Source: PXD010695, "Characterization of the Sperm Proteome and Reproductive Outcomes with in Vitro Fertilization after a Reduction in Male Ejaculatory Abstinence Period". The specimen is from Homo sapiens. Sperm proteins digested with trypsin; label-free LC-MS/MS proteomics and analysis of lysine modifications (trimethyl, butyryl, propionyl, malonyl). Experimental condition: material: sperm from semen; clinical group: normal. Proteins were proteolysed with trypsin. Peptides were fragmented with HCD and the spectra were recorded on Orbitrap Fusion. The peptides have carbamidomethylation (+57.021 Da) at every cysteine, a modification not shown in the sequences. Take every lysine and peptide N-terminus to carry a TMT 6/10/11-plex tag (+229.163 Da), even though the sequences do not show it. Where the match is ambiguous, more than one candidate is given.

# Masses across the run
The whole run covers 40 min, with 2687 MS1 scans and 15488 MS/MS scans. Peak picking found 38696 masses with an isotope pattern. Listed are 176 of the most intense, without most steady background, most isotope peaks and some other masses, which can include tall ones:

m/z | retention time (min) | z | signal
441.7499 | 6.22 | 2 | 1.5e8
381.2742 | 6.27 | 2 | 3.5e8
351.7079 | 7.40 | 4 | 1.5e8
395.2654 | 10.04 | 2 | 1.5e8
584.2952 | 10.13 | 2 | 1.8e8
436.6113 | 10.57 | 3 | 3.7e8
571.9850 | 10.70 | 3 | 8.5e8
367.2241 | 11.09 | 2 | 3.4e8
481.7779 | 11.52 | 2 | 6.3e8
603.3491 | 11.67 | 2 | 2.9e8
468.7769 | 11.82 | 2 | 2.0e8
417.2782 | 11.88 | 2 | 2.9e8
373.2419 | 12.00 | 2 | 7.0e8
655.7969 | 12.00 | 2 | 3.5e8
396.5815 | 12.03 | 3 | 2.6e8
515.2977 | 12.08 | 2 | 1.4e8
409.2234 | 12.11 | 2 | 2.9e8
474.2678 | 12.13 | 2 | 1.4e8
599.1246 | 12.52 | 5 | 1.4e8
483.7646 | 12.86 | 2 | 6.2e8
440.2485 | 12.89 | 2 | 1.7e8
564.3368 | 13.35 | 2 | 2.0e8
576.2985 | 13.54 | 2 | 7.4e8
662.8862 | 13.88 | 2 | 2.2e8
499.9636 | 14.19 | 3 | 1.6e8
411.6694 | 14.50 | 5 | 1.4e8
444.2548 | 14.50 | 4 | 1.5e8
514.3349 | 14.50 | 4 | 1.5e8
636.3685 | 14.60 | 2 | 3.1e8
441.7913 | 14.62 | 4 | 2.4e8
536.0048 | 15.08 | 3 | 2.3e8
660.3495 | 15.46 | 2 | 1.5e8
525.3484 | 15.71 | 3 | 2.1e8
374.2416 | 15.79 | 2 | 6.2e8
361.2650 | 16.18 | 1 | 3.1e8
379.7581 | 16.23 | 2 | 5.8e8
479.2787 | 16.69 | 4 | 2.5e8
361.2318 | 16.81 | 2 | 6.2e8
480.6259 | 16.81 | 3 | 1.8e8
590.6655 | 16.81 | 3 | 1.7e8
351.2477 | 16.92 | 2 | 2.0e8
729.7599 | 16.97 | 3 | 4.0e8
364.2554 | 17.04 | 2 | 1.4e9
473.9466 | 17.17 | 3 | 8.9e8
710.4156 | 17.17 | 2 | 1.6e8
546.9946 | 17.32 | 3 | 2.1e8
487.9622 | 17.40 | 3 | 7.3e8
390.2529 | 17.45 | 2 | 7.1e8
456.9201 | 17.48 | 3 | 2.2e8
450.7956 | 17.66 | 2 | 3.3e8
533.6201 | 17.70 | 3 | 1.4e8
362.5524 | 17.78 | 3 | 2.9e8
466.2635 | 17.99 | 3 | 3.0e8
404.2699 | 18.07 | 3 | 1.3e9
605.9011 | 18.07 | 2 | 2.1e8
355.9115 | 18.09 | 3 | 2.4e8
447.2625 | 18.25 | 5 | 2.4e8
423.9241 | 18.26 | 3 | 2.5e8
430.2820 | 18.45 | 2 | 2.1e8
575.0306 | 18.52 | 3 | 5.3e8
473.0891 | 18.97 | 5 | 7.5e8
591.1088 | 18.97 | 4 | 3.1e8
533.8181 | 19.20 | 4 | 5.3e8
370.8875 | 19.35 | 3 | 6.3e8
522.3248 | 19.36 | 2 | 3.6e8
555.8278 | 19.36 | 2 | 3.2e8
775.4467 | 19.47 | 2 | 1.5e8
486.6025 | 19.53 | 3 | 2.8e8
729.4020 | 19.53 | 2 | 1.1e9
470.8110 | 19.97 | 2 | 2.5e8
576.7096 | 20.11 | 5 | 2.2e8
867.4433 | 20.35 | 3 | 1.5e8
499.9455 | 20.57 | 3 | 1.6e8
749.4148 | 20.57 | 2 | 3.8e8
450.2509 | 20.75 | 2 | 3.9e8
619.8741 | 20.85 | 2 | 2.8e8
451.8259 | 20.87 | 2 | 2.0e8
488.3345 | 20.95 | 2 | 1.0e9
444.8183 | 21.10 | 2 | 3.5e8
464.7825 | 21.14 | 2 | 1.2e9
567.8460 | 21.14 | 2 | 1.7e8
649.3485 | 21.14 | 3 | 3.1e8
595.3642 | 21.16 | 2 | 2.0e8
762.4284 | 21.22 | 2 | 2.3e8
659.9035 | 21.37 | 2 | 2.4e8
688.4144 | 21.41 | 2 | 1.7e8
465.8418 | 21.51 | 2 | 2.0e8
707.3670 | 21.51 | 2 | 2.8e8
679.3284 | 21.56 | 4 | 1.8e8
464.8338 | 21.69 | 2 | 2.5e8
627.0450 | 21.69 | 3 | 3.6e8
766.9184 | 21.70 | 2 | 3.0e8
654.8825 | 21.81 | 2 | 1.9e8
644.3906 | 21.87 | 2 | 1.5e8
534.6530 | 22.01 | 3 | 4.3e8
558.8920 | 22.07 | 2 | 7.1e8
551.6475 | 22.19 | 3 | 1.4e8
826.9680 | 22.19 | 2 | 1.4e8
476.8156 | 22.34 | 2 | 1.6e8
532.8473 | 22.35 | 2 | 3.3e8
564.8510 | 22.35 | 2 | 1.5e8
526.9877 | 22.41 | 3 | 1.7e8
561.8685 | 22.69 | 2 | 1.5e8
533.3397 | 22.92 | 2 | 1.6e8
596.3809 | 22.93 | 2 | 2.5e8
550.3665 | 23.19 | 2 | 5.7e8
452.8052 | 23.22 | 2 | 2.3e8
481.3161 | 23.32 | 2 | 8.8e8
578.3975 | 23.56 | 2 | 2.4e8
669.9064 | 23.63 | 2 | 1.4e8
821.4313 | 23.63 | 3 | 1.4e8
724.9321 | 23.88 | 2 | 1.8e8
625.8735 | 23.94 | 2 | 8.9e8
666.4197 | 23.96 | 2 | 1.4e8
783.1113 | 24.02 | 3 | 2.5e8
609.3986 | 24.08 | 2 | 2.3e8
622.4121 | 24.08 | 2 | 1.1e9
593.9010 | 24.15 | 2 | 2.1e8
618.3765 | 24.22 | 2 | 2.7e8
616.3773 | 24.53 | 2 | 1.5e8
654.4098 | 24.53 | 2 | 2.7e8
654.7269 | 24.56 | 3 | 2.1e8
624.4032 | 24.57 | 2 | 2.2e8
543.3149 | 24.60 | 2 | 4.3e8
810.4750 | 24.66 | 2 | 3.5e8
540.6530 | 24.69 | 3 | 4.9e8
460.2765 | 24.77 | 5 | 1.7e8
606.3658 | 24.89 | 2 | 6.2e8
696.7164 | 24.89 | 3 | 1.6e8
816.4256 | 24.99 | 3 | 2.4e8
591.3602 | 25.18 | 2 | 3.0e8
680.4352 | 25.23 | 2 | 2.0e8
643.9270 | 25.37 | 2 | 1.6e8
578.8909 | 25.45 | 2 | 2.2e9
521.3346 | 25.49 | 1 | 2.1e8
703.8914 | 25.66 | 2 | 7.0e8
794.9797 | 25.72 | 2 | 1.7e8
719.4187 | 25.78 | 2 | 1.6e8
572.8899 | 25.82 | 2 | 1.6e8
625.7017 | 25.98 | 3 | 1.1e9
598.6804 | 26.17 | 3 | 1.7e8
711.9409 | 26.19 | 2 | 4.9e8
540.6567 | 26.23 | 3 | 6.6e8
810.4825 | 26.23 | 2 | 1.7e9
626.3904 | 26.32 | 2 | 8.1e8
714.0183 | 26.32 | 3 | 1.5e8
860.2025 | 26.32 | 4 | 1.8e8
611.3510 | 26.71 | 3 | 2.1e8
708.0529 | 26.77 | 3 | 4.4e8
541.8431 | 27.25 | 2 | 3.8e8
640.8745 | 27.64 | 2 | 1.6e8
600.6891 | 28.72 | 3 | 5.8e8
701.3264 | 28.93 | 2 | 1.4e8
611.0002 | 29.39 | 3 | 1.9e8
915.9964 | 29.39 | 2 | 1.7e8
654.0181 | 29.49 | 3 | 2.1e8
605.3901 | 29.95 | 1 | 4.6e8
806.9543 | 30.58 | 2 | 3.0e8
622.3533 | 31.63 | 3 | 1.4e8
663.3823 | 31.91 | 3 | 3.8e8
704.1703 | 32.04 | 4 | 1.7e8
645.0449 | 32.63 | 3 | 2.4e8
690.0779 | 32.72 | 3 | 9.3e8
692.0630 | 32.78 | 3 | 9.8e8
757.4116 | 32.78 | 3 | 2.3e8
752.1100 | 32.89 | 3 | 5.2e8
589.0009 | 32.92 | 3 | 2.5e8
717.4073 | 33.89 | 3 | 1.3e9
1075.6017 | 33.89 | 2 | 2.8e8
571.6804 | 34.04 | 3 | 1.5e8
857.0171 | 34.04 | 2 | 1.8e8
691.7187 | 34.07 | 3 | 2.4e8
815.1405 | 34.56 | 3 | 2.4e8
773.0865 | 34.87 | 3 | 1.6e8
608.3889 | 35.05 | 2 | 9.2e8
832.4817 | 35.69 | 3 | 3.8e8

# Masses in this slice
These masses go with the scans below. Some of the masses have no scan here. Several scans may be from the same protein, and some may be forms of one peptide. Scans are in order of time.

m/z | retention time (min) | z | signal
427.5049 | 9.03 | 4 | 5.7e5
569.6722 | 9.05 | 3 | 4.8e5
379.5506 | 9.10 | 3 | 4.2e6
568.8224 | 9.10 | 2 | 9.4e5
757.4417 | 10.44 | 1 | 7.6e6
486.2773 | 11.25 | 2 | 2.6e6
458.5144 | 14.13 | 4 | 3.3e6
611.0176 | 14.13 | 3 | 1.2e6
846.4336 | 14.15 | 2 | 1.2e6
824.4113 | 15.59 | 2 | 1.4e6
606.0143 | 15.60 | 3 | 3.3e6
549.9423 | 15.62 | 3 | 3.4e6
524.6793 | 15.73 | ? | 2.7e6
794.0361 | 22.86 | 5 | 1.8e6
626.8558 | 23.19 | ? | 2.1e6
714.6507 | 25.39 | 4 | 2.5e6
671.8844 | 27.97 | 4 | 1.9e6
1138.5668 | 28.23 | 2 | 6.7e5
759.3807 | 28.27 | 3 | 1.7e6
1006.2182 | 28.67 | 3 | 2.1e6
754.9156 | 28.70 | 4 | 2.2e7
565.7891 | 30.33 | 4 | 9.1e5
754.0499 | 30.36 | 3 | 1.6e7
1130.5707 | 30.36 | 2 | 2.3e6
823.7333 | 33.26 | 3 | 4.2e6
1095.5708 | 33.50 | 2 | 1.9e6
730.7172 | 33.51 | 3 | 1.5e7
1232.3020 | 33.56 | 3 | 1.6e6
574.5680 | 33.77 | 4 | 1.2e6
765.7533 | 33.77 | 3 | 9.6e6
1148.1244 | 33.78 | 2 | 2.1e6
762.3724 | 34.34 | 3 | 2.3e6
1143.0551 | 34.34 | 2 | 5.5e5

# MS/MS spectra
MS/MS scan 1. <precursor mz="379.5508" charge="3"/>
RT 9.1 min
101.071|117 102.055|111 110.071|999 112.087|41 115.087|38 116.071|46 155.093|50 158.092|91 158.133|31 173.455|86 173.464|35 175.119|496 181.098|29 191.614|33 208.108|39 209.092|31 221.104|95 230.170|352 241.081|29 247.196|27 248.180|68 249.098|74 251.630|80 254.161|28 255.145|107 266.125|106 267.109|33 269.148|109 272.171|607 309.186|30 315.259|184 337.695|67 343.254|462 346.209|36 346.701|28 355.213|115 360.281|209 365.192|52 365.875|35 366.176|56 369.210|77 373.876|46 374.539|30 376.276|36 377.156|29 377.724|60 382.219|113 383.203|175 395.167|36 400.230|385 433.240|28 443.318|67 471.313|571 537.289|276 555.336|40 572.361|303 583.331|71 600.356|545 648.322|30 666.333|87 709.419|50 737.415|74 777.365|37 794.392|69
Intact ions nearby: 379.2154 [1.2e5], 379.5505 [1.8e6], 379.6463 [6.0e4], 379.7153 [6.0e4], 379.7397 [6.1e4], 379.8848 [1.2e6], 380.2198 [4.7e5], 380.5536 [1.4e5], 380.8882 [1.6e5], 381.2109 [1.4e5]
ID: IQEHQPR (prob. 99%)
Source protein: Serine incorporator 3 (SERINC3, Q13530)
Marked peaks:
immonium Q: 101.071
immonium E: 102.055
immonium H: 110.071
immonium R-NH3: 112.087
y1-NH3+: 158.092
y1+: 175.119
cleaved tag: 230.170
internal EH-H2O: 249.098
y2-H2O+: 254.161
y2-NH3+: 255.145
internal HQ: 266.125
internal EH: 267.109
y4++: 269.148
y2+: 272.171
a1+: 315.259
b1+: 343.254
b4++: 369.210
prec-NH3+++: 373.876
internal QEH-H2O: 377.156
y3-H2O+: 382.219
y3-NH3+: 383.203
internal QEH: 395.167
y3+: 400.230
b5++: 433.240
a2+: 443.318
b2+: 471.313
y4+: 537.289
a3+: 572.361
b3-NH3+: 583.331
b3+: 600.356
y5-H2O+: 648.322
y5+: 666.333
a4+: 709.419
b4+: 737.415
y6-NH3+: 777.365
y6+: 794.392

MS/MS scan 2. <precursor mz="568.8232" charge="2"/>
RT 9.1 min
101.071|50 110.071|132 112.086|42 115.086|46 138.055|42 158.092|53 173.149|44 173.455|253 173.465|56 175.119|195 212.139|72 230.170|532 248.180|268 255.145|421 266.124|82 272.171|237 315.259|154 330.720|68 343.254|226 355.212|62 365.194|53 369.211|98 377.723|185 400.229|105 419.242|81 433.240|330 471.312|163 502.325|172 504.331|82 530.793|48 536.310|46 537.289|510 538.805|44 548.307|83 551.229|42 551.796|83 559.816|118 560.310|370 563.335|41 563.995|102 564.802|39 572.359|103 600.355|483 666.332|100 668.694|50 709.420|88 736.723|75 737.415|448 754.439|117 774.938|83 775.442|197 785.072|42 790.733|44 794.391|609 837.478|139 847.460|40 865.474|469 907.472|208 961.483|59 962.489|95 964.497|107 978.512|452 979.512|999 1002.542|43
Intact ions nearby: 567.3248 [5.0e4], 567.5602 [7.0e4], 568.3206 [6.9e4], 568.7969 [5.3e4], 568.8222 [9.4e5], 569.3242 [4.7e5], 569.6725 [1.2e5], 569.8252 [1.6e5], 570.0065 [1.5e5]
Same neutral mass as scan 1, in a different charge state and at about the same time. Recurring here: that scan's b4++, b5++, y1+, y2+, y3+, y4+, y5+ and y6+.
ID: IQEHQPR (prob. 99%)
Source protein: Serine incorporator 3 (SERINC3, Q13530)
Marked peaks:
immonium Q: 101.071
immonium H: 110.071
immonium R-NH3: 112.086
y1-NH3+: 158.092
y1+: 175.119
cleaved tag: 230.170
y2-NH3+: 255.145
internal HQ: 266.124
y2+: 272.171
a1+: 315.259
b1+: 343.254
b4++: 369.211
y3+: 400.229
b5++: 433.240
b2+: 471.312
y4+: 537.289
prec-H2O++: 559.816
prec-NH3++: 560.310
a3+: 572.359
b3+: 600.355
y5+: 666.332
a4+: 709.420
b4+: 737.415
y6+: 794.391
a5+: 837.478
b5-H2O+: 847.460
b5+: 865.474

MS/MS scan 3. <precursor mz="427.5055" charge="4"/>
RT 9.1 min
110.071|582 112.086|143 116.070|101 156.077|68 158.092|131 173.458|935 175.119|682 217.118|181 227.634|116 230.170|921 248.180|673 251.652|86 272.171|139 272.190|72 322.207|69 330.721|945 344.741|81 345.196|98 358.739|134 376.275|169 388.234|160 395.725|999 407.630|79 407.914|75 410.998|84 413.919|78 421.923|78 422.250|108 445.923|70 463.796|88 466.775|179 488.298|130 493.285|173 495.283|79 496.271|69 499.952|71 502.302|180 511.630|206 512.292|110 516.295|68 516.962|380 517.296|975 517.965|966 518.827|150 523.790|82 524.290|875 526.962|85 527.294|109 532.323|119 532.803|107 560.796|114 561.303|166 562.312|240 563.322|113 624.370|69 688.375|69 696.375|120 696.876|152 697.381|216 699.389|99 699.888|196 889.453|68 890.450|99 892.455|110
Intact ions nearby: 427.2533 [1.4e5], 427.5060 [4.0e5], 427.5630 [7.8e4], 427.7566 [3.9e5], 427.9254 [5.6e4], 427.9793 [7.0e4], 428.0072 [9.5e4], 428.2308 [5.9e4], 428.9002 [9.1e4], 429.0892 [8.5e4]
ID: KESEDQKR (prob. 95%)
Source protein: MICOS complex subunit MIC19 (CHCHD3, Q9NX63)
Marked peaks:
immonium R-NH3: 112.086
y1-NH3+: 158.092
y1+: 175.119
cleaved tag: 230.170
y3-NH3++: 322.207
y3++: 330.721
b2++: 358.739
y4++: 388.234
b4++: 466.775
y6++: 496.271
b7+++: 511.630
b5++: 524.290
y7++: 560.796

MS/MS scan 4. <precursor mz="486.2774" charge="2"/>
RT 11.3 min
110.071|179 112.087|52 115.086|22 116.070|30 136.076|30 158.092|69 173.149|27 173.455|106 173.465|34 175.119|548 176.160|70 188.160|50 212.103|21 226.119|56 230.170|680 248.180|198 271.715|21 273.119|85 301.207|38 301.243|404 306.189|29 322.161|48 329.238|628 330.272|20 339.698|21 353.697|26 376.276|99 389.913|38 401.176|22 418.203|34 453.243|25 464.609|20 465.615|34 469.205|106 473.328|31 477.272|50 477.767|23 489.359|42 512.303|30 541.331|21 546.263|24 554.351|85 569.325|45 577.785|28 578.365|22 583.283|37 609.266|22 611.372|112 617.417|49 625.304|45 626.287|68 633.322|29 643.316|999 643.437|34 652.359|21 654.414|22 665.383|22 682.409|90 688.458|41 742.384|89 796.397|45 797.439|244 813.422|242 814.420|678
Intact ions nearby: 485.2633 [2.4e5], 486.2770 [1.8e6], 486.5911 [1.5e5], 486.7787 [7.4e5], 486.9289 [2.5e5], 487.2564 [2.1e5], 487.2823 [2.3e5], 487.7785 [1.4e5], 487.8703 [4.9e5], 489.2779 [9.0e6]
ID: VPQGADR (prob. 99%)
Source protein: Putative hydroxypyruvate isomerase (HYI, Q5T013)
Marked peaks:
immonium R-NH3: 112.087
y1-NH3+: 158.092
y1+: 175.119
internal PQ: 226.119
cleaved tag: 230.170
y2-NH3+: 273.119
a1+: 301.243
y6++: 322.161
b1+: 329.238
y4-NH3+: 401.176
y4+: 418.203
internal PQGAD: 469.205
prec-H2O++: 477.272
prec-NH3++: 477.767
y5+: 546.263
b3+: 554.351
b4+: 611.372
y6-H2O+: 625.304
y6-NH3+: 626.287
y6+: 643.316
a5+: 654.414
b5-NH3+: 665.383
b5+: 682.409
b6+: 797.439

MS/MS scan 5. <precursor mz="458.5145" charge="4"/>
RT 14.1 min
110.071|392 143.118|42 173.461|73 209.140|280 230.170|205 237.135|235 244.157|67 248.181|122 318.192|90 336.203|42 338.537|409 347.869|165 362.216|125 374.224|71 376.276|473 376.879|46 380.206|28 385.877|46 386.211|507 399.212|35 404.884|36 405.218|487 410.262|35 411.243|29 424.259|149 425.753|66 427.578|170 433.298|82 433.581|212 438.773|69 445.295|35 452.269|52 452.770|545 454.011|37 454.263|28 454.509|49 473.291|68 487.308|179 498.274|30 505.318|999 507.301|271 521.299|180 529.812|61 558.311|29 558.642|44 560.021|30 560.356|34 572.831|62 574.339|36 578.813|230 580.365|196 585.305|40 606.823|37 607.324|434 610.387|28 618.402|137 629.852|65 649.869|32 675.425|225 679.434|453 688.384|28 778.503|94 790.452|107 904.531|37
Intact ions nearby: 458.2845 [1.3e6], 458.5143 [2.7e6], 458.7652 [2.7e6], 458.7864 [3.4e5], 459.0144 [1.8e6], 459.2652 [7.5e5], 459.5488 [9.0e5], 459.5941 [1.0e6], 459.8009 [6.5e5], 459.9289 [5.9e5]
ID: KMEGHDGIEK (prob. 99%)
Source protein: E3 ubiquitin-protein ligase DTX3L (DTX3L, Q8TDB6)
Marked peaks:
immonium H: 110.071
cleaved tag: 230.170
y2-H2O++: 244.157
b5+++: 347.869
y1+: 376.276
b6+++: 386.211
b7+++: 405.218
b3++: 424.259
b4++: 452.770
prec-H2O++++: 454.011
prec-H2O++++ isotope: 454.263
y2-H2O+: 487.308
y2+: 505.318
b5++: 521.299
b6++: 578.813
b7++: 607.324
y3+: 618.402
y4+: 675.425
y5+: 790.452
b4+: 904.531

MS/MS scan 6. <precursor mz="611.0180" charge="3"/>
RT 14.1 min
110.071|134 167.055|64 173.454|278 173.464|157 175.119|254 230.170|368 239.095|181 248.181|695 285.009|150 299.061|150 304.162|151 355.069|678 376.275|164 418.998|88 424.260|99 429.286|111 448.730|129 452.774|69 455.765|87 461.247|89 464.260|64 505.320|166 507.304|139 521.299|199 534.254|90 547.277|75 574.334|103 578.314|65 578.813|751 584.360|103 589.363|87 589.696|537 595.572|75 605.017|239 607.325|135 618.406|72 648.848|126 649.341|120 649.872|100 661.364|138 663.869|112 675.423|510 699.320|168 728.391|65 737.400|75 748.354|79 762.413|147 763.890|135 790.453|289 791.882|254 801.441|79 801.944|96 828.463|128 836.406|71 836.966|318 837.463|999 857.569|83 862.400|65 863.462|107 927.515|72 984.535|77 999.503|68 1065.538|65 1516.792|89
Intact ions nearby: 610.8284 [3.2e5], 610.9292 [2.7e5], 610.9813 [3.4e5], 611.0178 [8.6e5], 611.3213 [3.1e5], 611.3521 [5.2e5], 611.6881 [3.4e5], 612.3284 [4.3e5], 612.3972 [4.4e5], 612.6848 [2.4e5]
The same neutral mass as scan 5, in a different charge state and at about the same time. Recurring here: scan 5's b5++, b6++, b7++, y1+, y2+, y3+, y4+ and y5+.
ID: KMEGHDGIEK (prob. 99%)
Source protein: E3 ubiquitin-protein ligase DTX3L (DTX3L, Q8TDB6)
Marked peaks:
immonium H: 110.071
cleaved tag: 230.170
y1+: 376.275
b3++: 424.260
b4++: 452.774
y6++: 464.260
y2+: 505.320
b5++: 521.299
b6++: 578.813
prec-H2O+++: 605.017
b7++: 607.325
y3+: 618.406
b8++: 663.869
y4+: 675.423
b9++: 728.391
y5+: 790.453
y6+: 927.515
y7+: 984.535

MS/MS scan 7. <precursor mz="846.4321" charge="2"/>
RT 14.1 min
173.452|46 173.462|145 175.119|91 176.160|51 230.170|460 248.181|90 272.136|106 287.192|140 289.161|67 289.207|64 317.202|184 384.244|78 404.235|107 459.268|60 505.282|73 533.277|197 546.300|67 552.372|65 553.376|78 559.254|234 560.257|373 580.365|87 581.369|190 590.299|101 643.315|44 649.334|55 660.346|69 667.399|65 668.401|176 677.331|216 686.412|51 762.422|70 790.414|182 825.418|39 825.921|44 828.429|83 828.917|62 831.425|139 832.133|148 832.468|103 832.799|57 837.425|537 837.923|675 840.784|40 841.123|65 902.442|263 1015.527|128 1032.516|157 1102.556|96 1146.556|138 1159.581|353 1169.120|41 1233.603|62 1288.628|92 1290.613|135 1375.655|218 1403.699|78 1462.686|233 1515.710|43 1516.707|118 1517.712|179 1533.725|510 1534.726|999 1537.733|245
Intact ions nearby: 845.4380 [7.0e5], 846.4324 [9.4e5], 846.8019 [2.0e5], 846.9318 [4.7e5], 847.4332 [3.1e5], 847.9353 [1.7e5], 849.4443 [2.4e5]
ID: SSEGSLGGQNSGIGGR (prob. 99%)
Source protein: LIM domain-containing protein 1 (LIMD1, Q9UGP4)
Marked peaks:
y1+: 175.119
cleaved tag: 230.170
y3-NH3+: 272.136
y3+: 289.161
a1+: 289.207
b1+: 317.202
b2+: 404.235
y5+: 459.268
a3+: 505.282
b3+: 533.277
y6+: 546.300
b4+: 590.299
y7-NH3+: 643.315
a5+: 649.334
y7+: 660.346
b5+: 677.331
a6+: 762.422
b6+: 790.414
prec-H2O++: 837.425
prec-NH3++: 837.923
y10+: 902.442
y11+: 1015.527
b9+: 1032.516
y12+: 1102.556
b10+: 1146.556
y13+: 1159.581
y14+: 1288.628
b12+: 1290.613
y15+: 1375.655
b13+: 1403.699

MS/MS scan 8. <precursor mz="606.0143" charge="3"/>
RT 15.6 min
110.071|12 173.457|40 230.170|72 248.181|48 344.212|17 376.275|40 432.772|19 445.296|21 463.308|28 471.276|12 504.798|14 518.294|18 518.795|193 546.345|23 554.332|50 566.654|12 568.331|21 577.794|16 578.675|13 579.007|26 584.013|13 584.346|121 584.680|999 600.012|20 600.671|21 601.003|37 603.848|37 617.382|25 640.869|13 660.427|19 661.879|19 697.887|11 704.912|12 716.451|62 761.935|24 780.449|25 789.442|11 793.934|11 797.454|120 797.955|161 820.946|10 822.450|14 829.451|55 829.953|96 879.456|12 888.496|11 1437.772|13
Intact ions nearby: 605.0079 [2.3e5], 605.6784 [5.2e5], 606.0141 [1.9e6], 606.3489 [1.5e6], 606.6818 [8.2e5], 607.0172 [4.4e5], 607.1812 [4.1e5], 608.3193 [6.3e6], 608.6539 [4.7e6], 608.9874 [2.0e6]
ID: NYKGDVAM(+15.99)SK (prob. 99%)
Source protein: AP-1 complex subunit mu-2 (AP1M2, Q9Y6Q5)
Marked peaks:
cleaved tag: 230.170
b1+: 344.212
y1+: 376.275
b3++: 432.772
y2-H2O+: 445.296
y2+: 463.308
b5++: 518.795
y3-CH4SO+: 546.345
b6++: 568.331
prec-CH4SO+++: 584.680
prec-H2O+++: 600.012
b7++: 603.848
y4-CH4SO+: 617.382
y5-CH4SO+: 716.451
y5+: 780.449
y7-CH4SO+: 888.496

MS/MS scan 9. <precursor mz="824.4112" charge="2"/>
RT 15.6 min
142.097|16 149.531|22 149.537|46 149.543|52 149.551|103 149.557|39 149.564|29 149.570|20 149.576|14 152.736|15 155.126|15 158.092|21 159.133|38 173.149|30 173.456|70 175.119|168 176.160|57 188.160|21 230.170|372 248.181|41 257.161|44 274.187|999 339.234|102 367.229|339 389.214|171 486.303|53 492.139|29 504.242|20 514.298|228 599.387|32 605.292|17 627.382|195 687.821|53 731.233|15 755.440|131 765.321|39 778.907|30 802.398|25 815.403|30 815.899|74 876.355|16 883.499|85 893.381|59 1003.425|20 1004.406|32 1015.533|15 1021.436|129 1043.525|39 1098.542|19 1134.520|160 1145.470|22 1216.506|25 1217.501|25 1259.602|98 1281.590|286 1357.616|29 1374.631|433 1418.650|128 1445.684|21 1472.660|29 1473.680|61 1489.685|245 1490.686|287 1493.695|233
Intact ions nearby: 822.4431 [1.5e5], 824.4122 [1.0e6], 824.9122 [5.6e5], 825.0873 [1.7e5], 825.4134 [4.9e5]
ID: HFIQQCTDDVR (prob. 99%)
Source protein: Coactosin-like protein (COTL1, Q14019)
Marked peaks:
y1-NH3+: 158.092
y1+: 175.119
cleaved tag: 230.170
y2-NH3+: 257.161
y2+: 274.187
a1+: 339.234
b1+: 367.229
y3+: 389.214
a2+: 486.303
internal CTDD: 492.139
y4+: 504.242
b2+: 514.298
a3+: 599.387
y5+: 605.292
b3+: 627.382
b9++: 687.821
b4+: 755.440
y6+: 765.321
prec-H2O++: 815.403
prec-NH3++: 815.899
y7-NH3+: 876.355
b5+: 883.499
y7+: 893.381
y8-H2O+: 1003.425
y8-NH3+: 1004.406
a6+: 1015.533
y8+: 1021.436
b6+: 1043.525
y9+: 1134.520
b8+: 1259.602
y10+: 1281.590
b9-NH3+: 1357.616
b9+: 1374.631

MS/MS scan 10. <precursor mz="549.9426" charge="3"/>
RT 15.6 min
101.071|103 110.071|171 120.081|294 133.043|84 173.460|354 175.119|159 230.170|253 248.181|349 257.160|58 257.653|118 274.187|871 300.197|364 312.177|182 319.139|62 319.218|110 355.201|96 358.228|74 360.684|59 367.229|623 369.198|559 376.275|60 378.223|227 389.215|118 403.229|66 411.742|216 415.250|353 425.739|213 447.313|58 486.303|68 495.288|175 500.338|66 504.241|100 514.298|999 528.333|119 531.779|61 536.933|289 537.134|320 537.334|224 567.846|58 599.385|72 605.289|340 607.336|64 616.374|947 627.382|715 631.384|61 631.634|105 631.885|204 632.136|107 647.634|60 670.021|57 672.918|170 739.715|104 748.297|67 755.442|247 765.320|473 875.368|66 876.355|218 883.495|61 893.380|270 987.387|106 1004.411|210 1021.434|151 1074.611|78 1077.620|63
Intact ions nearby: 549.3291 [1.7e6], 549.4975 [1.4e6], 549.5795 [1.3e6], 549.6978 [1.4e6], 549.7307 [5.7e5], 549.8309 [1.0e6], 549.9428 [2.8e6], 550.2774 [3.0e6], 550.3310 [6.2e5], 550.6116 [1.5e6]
Same neutral mass as scan 9, at another charge and at about the same time. Recurring here: scan 9's y1+, y2+, y3+, y4+, y5+, y6+, y7+ and y8+.
ID: HFIQQCTDDVR (prob. 99%)
Source protein: Coactosin-like protein (COTL1, Q14019)
Marked peaks:
immonium Q: 101.071
immonium H: 110.071
immonium F: 120.081
immonium C(cam): 133.043
y1+: 175.119
cleaved tag: 230.170
y2-NH3+: 257.160
b2++: 257.653
y2+: 274.187
b1+: 367.229
b4++: 378.223
y3+: 389.215
a2+: 486.303
y4+: 504.241
b2+: 514.298
a3+: 599.385
y5+: 605.289
b3+: 627.382
y6-NH3+: 748.297
b4+: 755.442
y6+: 765.320
y7-H2O+: 875.368
y7-NH3+: 876.355
b5+: 883.495
y7+: 893.380
y8-NH3+: 1004.411
y8+: 1021.434

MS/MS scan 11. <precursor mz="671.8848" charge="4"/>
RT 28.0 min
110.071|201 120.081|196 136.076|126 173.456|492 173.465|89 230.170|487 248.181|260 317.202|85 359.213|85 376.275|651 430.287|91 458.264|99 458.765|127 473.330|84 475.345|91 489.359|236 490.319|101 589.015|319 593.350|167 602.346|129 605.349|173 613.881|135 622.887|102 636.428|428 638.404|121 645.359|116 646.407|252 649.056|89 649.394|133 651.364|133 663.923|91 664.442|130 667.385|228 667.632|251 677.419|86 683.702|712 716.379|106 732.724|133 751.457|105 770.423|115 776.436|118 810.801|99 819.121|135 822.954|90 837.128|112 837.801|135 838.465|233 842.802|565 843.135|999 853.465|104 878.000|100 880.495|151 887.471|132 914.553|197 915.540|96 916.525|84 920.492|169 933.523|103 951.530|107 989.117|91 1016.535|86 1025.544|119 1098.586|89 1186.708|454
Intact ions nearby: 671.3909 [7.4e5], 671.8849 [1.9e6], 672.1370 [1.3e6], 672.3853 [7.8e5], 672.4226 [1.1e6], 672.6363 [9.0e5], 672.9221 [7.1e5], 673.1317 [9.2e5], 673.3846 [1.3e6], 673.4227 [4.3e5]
ID: EFVISDRKELEEDFIK (prob. 99%)
Source protein: Coactosin-like protein (COTL1, Q14019)
Marked peaks:
immonium F: 120.081
cleaved tag: 230.170
b1+: 359.213
y1+: 376.275
y2+: 489.359
y10+++: 589.015
b11+++: 602.346
b3+: 605.349
y3+: 636.428
b12+++: 645.359
prec-H2O++++: 667.385
prec-NH3++++: 667.632
b13+++: 683.702
b14+++: 732.724
y4+: 751.457
b15+++: 770.423
y5+: 880.495
b6+: 920.492
b13-NH3++: 1016.535
b14++: 1098.586

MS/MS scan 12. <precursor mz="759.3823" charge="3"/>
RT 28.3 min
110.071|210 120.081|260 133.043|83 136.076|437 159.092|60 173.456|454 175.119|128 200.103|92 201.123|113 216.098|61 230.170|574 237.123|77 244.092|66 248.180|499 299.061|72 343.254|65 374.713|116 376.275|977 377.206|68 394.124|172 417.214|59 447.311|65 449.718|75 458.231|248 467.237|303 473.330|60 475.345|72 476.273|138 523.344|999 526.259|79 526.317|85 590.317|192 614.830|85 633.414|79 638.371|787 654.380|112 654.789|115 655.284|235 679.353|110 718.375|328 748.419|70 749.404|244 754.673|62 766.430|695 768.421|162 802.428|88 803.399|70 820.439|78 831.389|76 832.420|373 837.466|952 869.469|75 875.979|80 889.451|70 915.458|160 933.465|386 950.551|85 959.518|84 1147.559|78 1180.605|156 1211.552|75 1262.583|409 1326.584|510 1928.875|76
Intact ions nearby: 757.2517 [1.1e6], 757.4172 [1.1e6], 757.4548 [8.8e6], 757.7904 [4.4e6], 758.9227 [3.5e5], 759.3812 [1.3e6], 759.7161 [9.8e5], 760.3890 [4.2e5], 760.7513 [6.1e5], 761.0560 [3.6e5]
ID: M(+15.99)VNQNTYDDIAQDFK (prob. 99%)
Source protein: Dynein axonemal intermediate chain 1 (DNAI1, Q9UI46)
Marked peaks:
immonium F: 120.081
immonium Y: 136.076
internal AQ: 200.103
internal NT: 216.098
cleaved tag: 230.170
internal QD: 244.092
y4-H2O++: 374.713
y1+: 376.275
b1+: 377.206
internal YDD: 394.124
b2+: 476.273
y2+: 523.344
b3-CH4SO+: 526.317
b3+: 590.317
y3+: 638.371
b4-CH4SO+: 654.380
b4+: 718.375
y4-H2O+: 748.419
y4-NH3+: 749.404
y4+: 766.430
b5-CH4SO+: 768.421
y5-NH3+: 820.439
b5+: 832.420
y5+: 837.466
b6-CH4SO+: 869.469
b6-H2O+: 915.458
b6+: 933.465
y6+: 950.551
b8-CH4SO+: 1147.559
y8+: 1180.605
b8+: 1211.552
b9-CH4SO+: 1262.583
b9+: 1326.584

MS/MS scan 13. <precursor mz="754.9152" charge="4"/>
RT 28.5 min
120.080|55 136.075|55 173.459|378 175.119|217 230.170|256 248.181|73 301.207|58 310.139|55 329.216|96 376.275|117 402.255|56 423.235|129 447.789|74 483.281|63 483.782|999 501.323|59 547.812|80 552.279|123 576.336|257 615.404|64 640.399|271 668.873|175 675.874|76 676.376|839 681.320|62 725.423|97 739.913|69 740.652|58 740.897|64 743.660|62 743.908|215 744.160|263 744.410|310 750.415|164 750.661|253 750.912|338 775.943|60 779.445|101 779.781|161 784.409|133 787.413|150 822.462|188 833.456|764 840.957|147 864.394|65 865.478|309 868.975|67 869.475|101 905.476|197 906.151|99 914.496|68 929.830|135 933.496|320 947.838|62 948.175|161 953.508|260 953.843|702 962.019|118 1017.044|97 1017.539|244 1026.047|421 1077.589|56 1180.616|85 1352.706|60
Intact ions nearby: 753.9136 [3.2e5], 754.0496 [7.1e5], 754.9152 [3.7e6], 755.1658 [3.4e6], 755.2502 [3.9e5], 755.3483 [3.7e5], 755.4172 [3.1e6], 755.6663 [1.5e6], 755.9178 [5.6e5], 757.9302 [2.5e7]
ID: ATVRPPDQLELTDAELKEEFTR (prob. 99%)
Source protein: Dynein axonemal intermediate chain 1 (DNAI1, Q9UI46)
Marked peaks:
immonium F: 120.080
y1+: 175.119
cleaved tag: 230.170
b1+: 301.207
internal PPD: 310.139
b4++: 329.216
b2+: 402.255
y3+: 423.235
b7++: 483.782
b3+: 501.323
b8++: 547.812
y4+: 552.279
y7++: 576.336
b4-NH3+: 640.399
b10++: 668.873
y9++: 676.376
y5+: 681.320
b11++: 725.423
prec-H2O++++: 750.415
prec-NH3++++: 750.661
prec-NH3++++ isotope: 750.912
b12++: 775.943
b17+++: 779.445
b17+++ isotope: 779.781
y11++: 784.409
y18+++: 787.413
b18+++: 822.462
b13++: 833.456
y12++: 840.957
b19+++: 865.478
b14++: 868.975
b14++ isotope: 869.475
y13++: 905.476
y21+++: 906.151
b20+++: 914.496
b15++: 933.496
b21+++: 948.175
y14-NH3++: 953.508
y14++: 962.019
y15-H2O++: 1017.044
y15-NH3++: 1017.539
y15++: 1026.047
b8-NH3+: 1077.589
y18++: 1180.616

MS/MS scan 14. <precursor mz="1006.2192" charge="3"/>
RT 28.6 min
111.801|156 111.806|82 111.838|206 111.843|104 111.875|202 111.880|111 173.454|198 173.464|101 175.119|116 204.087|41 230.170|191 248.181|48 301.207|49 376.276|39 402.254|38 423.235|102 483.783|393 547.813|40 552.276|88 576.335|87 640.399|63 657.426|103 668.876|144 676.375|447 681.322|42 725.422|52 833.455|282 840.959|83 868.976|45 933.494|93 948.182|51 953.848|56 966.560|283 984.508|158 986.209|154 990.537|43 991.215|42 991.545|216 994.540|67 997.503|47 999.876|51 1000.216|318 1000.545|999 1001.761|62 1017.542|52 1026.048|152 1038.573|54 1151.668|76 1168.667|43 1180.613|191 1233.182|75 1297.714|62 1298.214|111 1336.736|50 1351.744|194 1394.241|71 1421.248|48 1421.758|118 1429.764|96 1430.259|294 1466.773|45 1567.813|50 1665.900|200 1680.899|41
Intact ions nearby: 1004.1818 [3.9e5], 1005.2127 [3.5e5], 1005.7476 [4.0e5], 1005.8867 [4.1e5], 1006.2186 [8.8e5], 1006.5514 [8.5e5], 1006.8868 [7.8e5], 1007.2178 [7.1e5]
Same neutral mass as scan 13, at another charge and at about the same time. The peaks in common include that scan's y3+, y4+, y5+, y7++, y9++, y12++, y15++ and y18++.
ID: ATVRPPDQLELTDAELKEEFTR (prob. 99%)
Source protein: Dynein axonemal intermediate chain 1 (DNAI1, Q9UI46)
Marked peaks:
y1+: 175.119
cleaved tag: 230.170
b1+: 301.207
b2+: 402.254
y3+: 423.235
b7++: 483.783
b8++: 547.813
y4+: 552.276
y7++: 576.335
b4-NH3+: 640.399
b4+: 657.426
b10++: 668.876
y9++: 676.375
y5+: 681.322
b11++: 725.422
b13++: 833.455
y12++: 840.959
b14++: 868.976
b15++: 933.494
b7+: 966.560
prec-H2O+++: 1000.216
prec-NH3+++: 1000.545
y15-NH3++: 1017.542
y15++: 1026.048
y6+: 1038.573
y7+: 1151.668
b17++: 1168.667
y18++: 1180.613
b18++: 1233.182
b19++: 1297.714
b19++ isotope: 1298.214
b10+: 1336.736
y9+: 1351.744
b21++: 1421.758
y10+: 1466.773
y11+: 1567.813
b13+: 1665.900
y12+: 1680.899

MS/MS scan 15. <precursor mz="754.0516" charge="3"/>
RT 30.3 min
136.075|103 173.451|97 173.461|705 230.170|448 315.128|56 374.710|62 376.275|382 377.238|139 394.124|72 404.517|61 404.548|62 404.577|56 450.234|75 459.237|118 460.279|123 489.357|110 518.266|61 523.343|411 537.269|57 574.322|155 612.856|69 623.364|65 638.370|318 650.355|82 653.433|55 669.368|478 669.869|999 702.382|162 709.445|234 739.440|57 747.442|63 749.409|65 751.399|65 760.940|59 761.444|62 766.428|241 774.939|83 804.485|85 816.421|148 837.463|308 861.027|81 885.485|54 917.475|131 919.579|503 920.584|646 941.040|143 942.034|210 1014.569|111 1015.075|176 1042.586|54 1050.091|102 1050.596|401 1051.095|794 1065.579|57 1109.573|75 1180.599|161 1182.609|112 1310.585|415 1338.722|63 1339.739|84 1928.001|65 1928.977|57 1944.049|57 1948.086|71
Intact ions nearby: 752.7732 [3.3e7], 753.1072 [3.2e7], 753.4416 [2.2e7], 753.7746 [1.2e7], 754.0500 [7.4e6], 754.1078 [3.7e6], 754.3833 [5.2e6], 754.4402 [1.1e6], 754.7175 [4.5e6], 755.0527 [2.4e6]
Relative to scan 12, the neutral mass is about 15.99 Da lighter. Recurring here: that scan's y1+, y2+, y3+, y4+, y5+ and y8+. Shifted by that mass: that scan's b2+ to 460.279, b3+ to 574.322, b4+ to 702.382, b5+ to 816.421, b6+ to 917.475.
ID: MVNQNTYDDIAQDFK (prob. 99%)
Source protein: Dynein axonemal intermediate chain 1 (DNAI1, Q9UI46)
Marked peaks:
immonium Y: 136.075
cleaved tag: 230.170
internal AQD: 315.128
y4-H2O++: 374.710
y1+: 376.275
internal YDD: 394.124
b2+: 460.279
y2+: 523.343
b3+: 574.322
y3+: 638.370
b4+: 702.382
y4-NH3+: 749.409
y4+: 766.428
b5+: 816.421
y5+: 837.463
b6+: 917.475
y7+: 1065.579
y8+: 1180.599
b9+: 1310.585

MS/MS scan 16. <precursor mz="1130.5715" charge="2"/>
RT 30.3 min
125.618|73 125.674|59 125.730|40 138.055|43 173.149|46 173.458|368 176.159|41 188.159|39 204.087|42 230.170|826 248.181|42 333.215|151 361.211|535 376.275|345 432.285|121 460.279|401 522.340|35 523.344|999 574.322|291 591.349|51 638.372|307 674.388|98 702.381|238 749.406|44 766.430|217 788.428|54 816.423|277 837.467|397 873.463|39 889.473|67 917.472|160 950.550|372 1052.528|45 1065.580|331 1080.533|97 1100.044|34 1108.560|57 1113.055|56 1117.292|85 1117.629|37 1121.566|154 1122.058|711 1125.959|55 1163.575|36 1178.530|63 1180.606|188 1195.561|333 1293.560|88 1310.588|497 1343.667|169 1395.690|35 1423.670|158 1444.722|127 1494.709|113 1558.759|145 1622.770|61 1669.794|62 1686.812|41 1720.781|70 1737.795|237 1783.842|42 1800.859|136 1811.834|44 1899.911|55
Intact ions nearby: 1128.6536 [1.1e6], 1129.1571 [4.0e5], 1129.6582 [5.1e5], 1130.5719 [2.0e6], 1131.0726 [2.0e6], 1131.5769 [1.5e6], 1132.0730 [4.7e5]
The same neutral mass as scan 15, at another charge and at about the same time. Recurring here: scan 15's b9+, y1+, y2+, y3+, y4+, y5+, y7+ and y8+.
ID: MVNQNTYDDIAQDFK (prob. 99%)
Source protein: Dynein axonemal intermediate chain 1 (DNAI1, Q9UI46)
Marked peaks:
cleaved tag: 230.170
a1+: 333.215
b1+: 361.211
y1+: 376.275
a2+: 432.285
b2+: 460.279
y2+: 523.344
b3+: 574.322
y3+: 638.372
a4+: 674.388
b4+: 702.381
y4-NH3+: 749.406
y4+: 766.430
a5+: 788.428
b5+: 816.423
y5+: 837.467
a6+: 889.473
b6+: 917.472
y6+: 950.550
y7+: 1065.580
b7+: 1080.533
prec-H2O++: 1121.566
prec-NH3++: 1122.058
y8-NH3+: 1163.575
b8-NH3+: 1178.530
y8+: 1180.606
b8+: 1195.561
b9-NH3+: 1293.560
b9+: 1310.588
y9+: 1343.667
b10+: 1423.670
y10+: 1444.722
b11+: 1494.709
y11+: 1558.759
b12+: 1622.770
y12-NH3+: 1669.794
y12+: 1686.812
b13-NH3+: 1720.781
b13+: 1737.795
y13-NH3+: 1783.842
y13+: 1800.859

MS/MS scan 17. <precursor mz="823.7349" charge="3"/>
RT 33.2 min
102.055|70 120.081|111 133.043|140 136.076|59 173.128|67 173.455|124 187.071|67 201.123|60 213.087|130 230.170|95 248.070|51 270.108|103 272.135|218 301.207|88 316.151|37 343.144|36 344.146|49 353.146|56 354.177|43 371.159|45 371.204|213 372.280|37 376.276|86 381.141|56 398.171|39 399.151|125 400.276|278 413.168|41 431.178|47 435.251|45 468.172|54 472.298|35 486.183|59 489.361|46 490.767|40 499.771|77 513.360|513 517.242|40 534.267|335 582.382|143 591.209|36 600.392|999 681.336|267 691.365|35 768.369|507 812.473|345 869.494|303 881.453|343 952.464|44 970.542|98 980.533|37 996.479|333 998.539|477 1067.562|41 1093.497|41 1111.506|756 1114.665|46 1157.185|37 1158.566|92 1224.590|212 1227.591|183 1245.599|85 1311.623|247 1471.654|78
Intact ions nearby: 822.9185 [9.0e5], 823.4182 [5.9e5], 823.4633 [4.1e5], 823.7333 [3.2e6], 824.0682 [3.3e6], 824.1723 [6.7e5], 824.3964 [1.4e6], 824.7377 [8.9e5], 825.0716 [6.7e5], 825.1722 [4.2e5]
ID: unidentified

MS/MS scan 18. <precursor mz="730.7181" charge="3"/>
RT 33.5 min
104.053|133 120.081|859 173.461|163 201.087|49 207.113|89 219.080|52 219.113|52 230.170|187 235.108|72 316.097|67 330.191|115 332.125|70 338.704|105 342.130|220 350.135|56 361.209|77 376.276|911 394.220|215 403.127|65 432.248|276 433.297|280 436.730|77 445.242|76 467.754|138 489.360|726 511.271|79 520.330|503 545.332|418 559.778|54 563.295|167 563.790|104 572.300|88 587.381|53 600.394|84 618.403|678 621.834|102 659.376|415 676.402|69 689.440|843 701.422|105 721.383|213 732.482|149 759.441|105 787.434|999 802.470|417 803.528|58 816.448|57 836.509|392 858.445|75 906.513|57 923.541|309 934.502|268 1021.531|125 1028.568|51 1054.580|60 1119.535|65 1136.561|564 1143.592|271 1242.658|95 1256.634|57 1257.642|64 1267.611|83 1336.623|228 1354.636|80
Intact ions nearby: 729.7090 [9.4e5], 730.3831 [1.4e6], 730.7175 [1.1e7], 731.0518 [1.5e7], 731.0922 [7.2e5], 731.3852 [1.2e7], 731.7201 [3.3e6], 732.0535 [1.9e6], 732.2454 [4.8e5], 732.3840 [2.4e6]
ID: MALNQFSDMSFAEIK (prob. 99%)
Source protein: Pro-cathepsin H (CTSH, P09668)
Marked peaks:
immonium M: 104.053
immonium F: 120.081
internal AE: 201.087
internal FS-CO: 207.113
internal MS: 219.080
internal FA: 219.113
cleaved tag: 230.170
internal FS: 235.108
internal FSD-H2O: 332.125
internal FSD: 350.135
b1+: 361.209
y1+: 376.276
b2+: 432.248
y2+: 489.360
b3+: 545.332
y3-H2O+: 600.394
y3+: 618.403
b4+: 659.376
y4+: 689.440
a5+: 759.441
b5+: 787.434
y5+: 836.509
y6-NH3+: 906.513
y6+: 923.541
b6+: 934.502
b7+: 1021.531
y7+: 1054.580
b8-NH3+: 1119.535
b8+: 1136.561
y9+: 1256.634
y9+ isotope: 1257.642
b9+: 1267.611
b10-H2O+: 1336.623
b10+: 1354.636

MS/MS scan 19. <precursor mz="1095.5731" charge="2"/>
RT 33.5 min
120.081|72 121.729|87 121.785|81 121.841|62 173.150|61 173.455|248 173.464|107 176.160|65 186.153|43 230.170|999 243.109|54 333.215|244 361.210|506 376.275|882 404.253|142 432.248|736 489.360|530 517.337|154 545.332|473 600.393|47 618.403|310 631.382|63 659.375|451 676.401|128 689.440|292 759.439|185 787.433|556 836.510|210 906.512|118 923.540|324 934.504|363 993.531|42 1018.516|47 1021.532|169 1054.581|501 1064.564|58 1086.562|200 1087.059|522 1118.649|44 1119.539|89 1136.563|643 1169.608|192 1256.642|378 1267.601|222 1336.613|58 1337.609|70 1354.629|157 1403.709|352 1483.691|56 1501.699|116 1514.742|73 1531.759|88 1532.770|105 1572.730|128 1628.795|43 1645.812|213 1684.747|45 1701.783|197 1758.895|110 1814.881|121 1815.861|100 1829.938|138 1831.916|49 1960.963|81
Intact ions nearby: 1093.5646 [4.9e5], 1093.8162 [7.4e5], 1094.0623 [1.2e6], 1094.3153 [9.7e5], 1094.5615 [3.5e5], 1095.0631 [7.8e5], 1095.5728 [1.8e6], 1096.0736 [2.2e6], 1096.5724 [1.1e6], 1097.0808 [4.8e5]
Same neutral mass as scan 18, in a different charge state and at about the same time. Shared peaks include that scan's y1+, y2+, y3+, y4+, y5+, y6+, y7+ and y9+.
ID: MALNQFSDMSFAEIK (prob. 99%)
Source protein: Pro-cathepsin H (CTSH, P09668)
Marked peaks:
immonium F: 120.081
cleaved tag: 230.170
internal NQ: 243.109
a1+: 333.215
b1+: 361.210
y1+: 376.275
a2+: 404.253
b2+: 432.248
y2+: 489.360
a3+: 517.337
b3+: 545.332
y3-H2O+: 600.393
y3+: 618.403
a4+: 631.382
b4+: 659.375
y4+: 689.440
a5+: 759.439
b5+: 787.433
y5+: 836.510
y6-NH3+: 906.512
y6+: 923.540
b6+: 934.504
b7+: 1021.532
y7+: 1054.581
prec-H2O++: 1086.562
prec-NH3++: 1087.059
b8-NH3+: 1119.539
b8+: 1136.563
y8+: 1169.608
y9+: 1256.642
b9+: 1267.601
b10-H2O+: 1336.613
b10-NH3+: 1337.609
b10+: 1354.629
y10+: 1403.709
b11-H2O+: 1483.691
b11+: 1501.699
y11-NH3+: 1514.742
y11+: 1531.759
y11+ isotope: 1532.770
b12+: 1572.730
y12-NH3+: 1628.795
y12+: 1645.812
b13-NH3+: 1684.747
b13+: 1701.783
y13+: 1758.895
b14+: 1814.881
y14+: 1829.938

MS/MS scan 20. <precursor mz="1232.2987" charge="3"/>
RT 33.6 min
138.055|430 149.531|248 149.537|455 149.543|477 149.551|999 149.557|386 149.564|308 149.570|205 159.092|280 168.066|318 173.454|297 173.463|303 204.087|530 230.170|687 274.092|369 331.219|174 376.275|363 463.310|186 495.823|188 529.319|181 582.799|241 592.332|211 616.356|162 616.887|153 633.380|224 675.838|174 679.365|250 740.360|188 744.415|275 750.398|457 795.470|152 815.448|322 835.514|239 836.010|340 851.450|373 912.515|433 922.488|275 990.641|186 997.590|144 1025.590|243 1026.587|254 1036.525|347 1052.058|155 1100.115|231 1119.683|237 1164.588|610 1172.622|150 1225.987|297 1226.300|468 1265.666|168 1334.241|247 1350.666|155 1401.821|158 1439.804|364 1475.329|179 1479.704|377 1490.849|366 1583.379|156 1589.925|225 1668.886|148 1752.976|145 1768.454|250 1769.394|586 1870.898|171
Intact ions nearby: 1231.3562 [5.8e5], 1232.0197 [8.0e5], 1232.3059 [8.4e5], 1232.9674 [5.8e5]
ID: TNFSATANQWEIYDAYVEELEKQEK via the M+1 peak (prob. 99%)
Source protein: Dynein axonemal intermediate chain 1 (DNAI1, Q9UI46)
Marked peaks:
immonium W: 159.092
cleaved tag: 230.170
b1+: 331.219
y1+: 376.275
y4++: 495.823
b3+: 592.332
y3-NH3+: 616.356
y6++: 616.887
y3+: 633.380
b4+: 679.365
internal EKQE: 744.415
b5+: 750.398
y9++: 795.470
b6+: 851.450
y11++: 912.515
b7+: 922.488
y4+: 990.641
b8+: 1036.525
y5+: 1119.683
b9+: 1164.588
y15++: 1172.622
prec-NH3+++: 1226.300
y16++: 1265.666
b10+: 1350.666
b11+: 1479.704
y8+: 1490.849
y9+: 1589.925
y10+: 1752.976
b14+: 1870.898

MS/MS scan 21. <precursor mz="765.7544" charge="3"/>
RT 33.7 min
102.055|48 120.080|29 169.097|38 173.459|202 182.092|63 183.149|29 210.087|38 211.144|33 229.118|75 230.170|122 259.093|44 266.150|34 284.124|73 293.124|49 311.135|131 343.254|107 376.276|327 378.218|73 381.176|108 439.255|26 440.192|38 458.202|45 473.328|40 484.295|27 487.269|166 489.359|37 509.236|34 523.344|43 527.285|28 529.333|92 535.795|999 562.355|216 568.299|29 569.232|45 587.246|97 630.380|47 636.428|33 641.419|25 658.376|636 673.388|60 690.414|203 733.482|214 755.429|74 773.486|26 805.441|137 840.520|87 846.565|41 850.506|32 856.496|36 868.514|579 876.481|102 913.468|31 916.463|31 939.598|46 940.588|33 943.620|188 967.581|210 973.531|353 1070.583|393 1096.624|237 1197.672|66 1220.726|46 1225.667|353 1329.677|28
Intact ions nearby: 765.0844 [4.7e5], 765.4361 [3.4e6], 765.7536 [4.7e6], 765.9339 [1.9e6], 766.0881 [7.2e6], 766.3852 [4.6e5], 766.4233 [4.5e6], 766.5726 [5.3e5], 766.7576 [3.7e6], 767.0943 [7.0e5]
ID: LWEPLVEEPPADQWK (prob. 99%)
Source protein: NADH dehydrogenase [ubiquinone] 1 alpha subcomplex subunit 5 (NDUFA5, Q16718)
Marked peaks:
immonium E: 102.055
internal PA: 169.097
internal PL-CO: 183.149
internal PL: 211.144
internal VE: 229.118
cleaved tag: 230.170
internal EE: 259.093
internal PPA: 266.150
internal PAD: 284.124
b1+: 343.254
y1+: 376.276
internal PPAD: 381.176
internal EPLV: 439.255
y6++: 487.269
internal PPADQ: 509.236
y7-NH3++: 527.285
b2+: 529.333
y7++: 535.795
y2+: 562.355
internal PLVEE: 568.299
a3+: 630.380
b3+: 658.376
y3-NH3+: 673.388
y3+: 690.414
b4+: 755.429
y4+: 805.441
a5+: 840.520
b5-H2O+: 850.506
b5+: 868.514
y5+: 876.481
b6+: 967.581
y6+: 973.531
y7+: 1070.583
b7+: 1096.624
a8+: 1197.672
b8+: 1225.667

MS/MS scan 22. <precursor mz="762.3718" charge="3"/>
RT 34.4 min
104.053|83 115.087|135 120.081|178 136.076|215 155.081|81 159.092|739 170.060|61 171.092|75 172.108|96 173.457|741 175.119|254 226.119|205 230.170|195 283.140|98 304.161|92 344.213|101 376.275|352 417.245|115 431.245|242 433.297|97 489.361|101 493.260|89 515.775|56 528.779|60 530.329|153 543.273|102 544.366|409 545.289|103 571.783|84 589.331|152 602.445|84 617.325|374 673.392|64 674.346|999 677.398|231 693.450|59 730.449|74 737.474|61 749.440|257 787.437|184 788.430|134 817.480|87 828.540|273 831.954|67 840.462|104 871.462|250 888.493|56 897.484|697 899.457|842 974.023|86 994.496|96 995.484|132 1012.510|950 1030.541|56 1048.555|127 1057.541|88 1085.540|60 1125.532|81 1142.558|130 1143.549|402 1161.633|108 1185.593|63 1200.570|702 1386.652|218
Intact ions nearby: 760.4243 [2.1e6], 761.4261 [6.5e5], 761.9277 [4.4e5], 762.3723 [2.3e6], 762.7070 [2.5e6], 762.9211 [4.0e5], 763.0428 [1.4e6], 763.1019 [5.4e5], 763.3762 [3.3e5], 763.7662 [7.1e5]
ID: NSWGPQWGMN(+0.98)GYFLIER (prob. 99%)
Source protein: Pro-cathepsin H (CTSH, P09668)
Marked peaks:
immonium M: 104.053
immonium F: 120.081
immonium Y: 136.076
internal GP: 155.081
immonium W: 159.092
y1+: 175.119
internal PQ: 226.119
cleaved tag: 230.170
internal GPQ: 283.140
y2+: 304.161
b1+: 344.213
y3+: 417.245
b2+: 431.245
y4+: 530.329
a3+: 589.331
b3+: 617.325
b4+: 674.346
y5+: 677.398
y6+: 840.462
a6+: 871.462
y7+: 897.484
b6+: 899.457
y8-H2O+: 994.496
y8-NH3+: 995.484
y8+: 1012.510
a7+: 1057.541
b7+: 1085.540
b8-NH3+: 1125.532
b8+: 1142.558
y9+: 1143.549
y10+: 1200.570
y11+: 1386.652

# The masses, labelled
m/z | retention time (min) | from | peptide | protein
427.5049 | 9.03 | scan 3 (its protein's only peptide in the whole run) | KESEDQKR | CHCHD3 (rests on one peptide)
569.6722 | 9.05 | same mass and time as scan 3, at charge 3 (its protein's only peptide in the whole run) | KESEDQKR | CHCHD3 (rests on one peptide)
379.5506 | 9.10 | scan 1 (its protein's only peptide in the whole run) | IQEHQPR | SERINC3 (rests on one peptide)
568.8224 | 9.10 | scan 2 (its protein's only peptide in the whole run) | IQEHQPR | SERINC3 (rests on one peptide)
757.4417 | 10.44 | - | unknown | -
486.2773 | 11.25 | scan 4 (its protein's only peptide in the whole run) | VPQGADR | HYI (rests on one peptide)
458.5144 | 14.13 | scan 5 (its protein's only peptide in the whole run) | KMEGHDGIEK | DTX3L (rests on one peptide)
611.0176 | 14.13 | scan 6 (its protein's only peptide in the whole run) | KMEGHDGIEK | DTX3L (rests on one peptide)
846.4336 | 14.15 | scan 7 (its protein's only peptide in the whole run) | SSEGSLGGQNSGIGGR | LIMD1 (rests on one peptide)
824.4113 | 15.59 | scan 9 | HFIQQCTDDVR | COTL1
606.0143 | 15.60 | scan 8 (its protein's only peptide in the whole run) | NYKGDVAM(+15.99)SK | AP1M2 (rests on one peptide)
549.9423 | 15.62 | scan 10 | HFIQQCTDDVR | COTL1
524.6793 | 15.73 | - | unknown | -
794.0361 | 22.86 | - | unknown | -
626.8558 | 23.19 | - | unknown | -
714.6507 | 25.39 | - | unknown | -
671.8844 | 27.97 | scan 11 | EFVISDRKELEEDFIK | COTL1
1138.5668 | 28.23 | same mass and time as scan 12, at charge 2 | M(+15.99)VNQNTYDDIAQDFK | DNAI1
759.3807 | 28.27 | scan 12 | M(+15.99)VNQNTYDDIAQDFK | DNAI1
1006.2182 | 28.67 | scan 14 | ATVRPPDQLELTDAELKEEFTR | DNAI1
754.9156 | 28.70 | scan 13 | ATVRPPDQLELTDAELKEEFTR | DNAI1
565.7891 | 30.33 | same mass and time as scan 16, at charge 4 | MVNQNTYDDIAQDFK | DNAI1
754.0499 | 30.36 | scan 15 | MVNQNTYDDIAQDFK | DNAI1
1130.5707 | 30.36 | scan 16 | MVNQNTYDDIAQDFK | DNAI1
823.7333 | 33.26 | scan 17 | unknown | -
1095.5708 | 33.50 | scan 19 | MALNQFSDMSFAEIK | CTSH
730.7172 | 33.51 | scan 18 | MALNQFSDMSFAEIK | CTSH
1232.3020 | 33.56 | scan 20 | TNFSATANQWEIYDAYVEELEKQEK via the M+1 peak | DNAI1
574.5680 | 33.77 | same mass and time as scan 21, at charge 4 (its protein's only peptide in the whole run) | LWEPLVEEPPADQWK | NDUFA5 (rests on one peptide)
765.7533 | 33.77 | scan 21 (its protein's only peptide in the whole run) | LWEPLVEEPPADQWK | NDUFA5 (rests on one peptide)
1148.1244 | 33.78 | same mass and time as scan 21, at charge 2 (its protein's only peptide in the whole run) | LWEPLVEEPPADQWK | NDUFA5 (rests on one peptide)
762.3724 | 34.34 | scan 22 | NSWGPQWGMN(+0.98)GYFLIER | CTSH
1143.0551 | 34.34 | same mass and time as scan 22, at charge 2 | NSWGPQWGMN(+0.98)GYFLIER | CTSH

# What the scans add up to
- Scans 9, 10 and 11: 2 peptides of Coactosin-like protein (COTL1, Q14019). These scans cover residues 47-57 and 111-126 of its 142 residues.
- Scans 12, 13, 14, 15, 16 and 20: 3 peptides of Dynein axonemal intermediate chain 1 (DNAI1, Q9UI46). These scans cover residues 47-68, 219-243 and 289-303 of its 699 residues.
- Scans 18, 19 and 22: 2 peptides of Pro-cathepsin H (CTSH, P09668). These scans cover residues 77-91 and 301-317 of its 335 residues.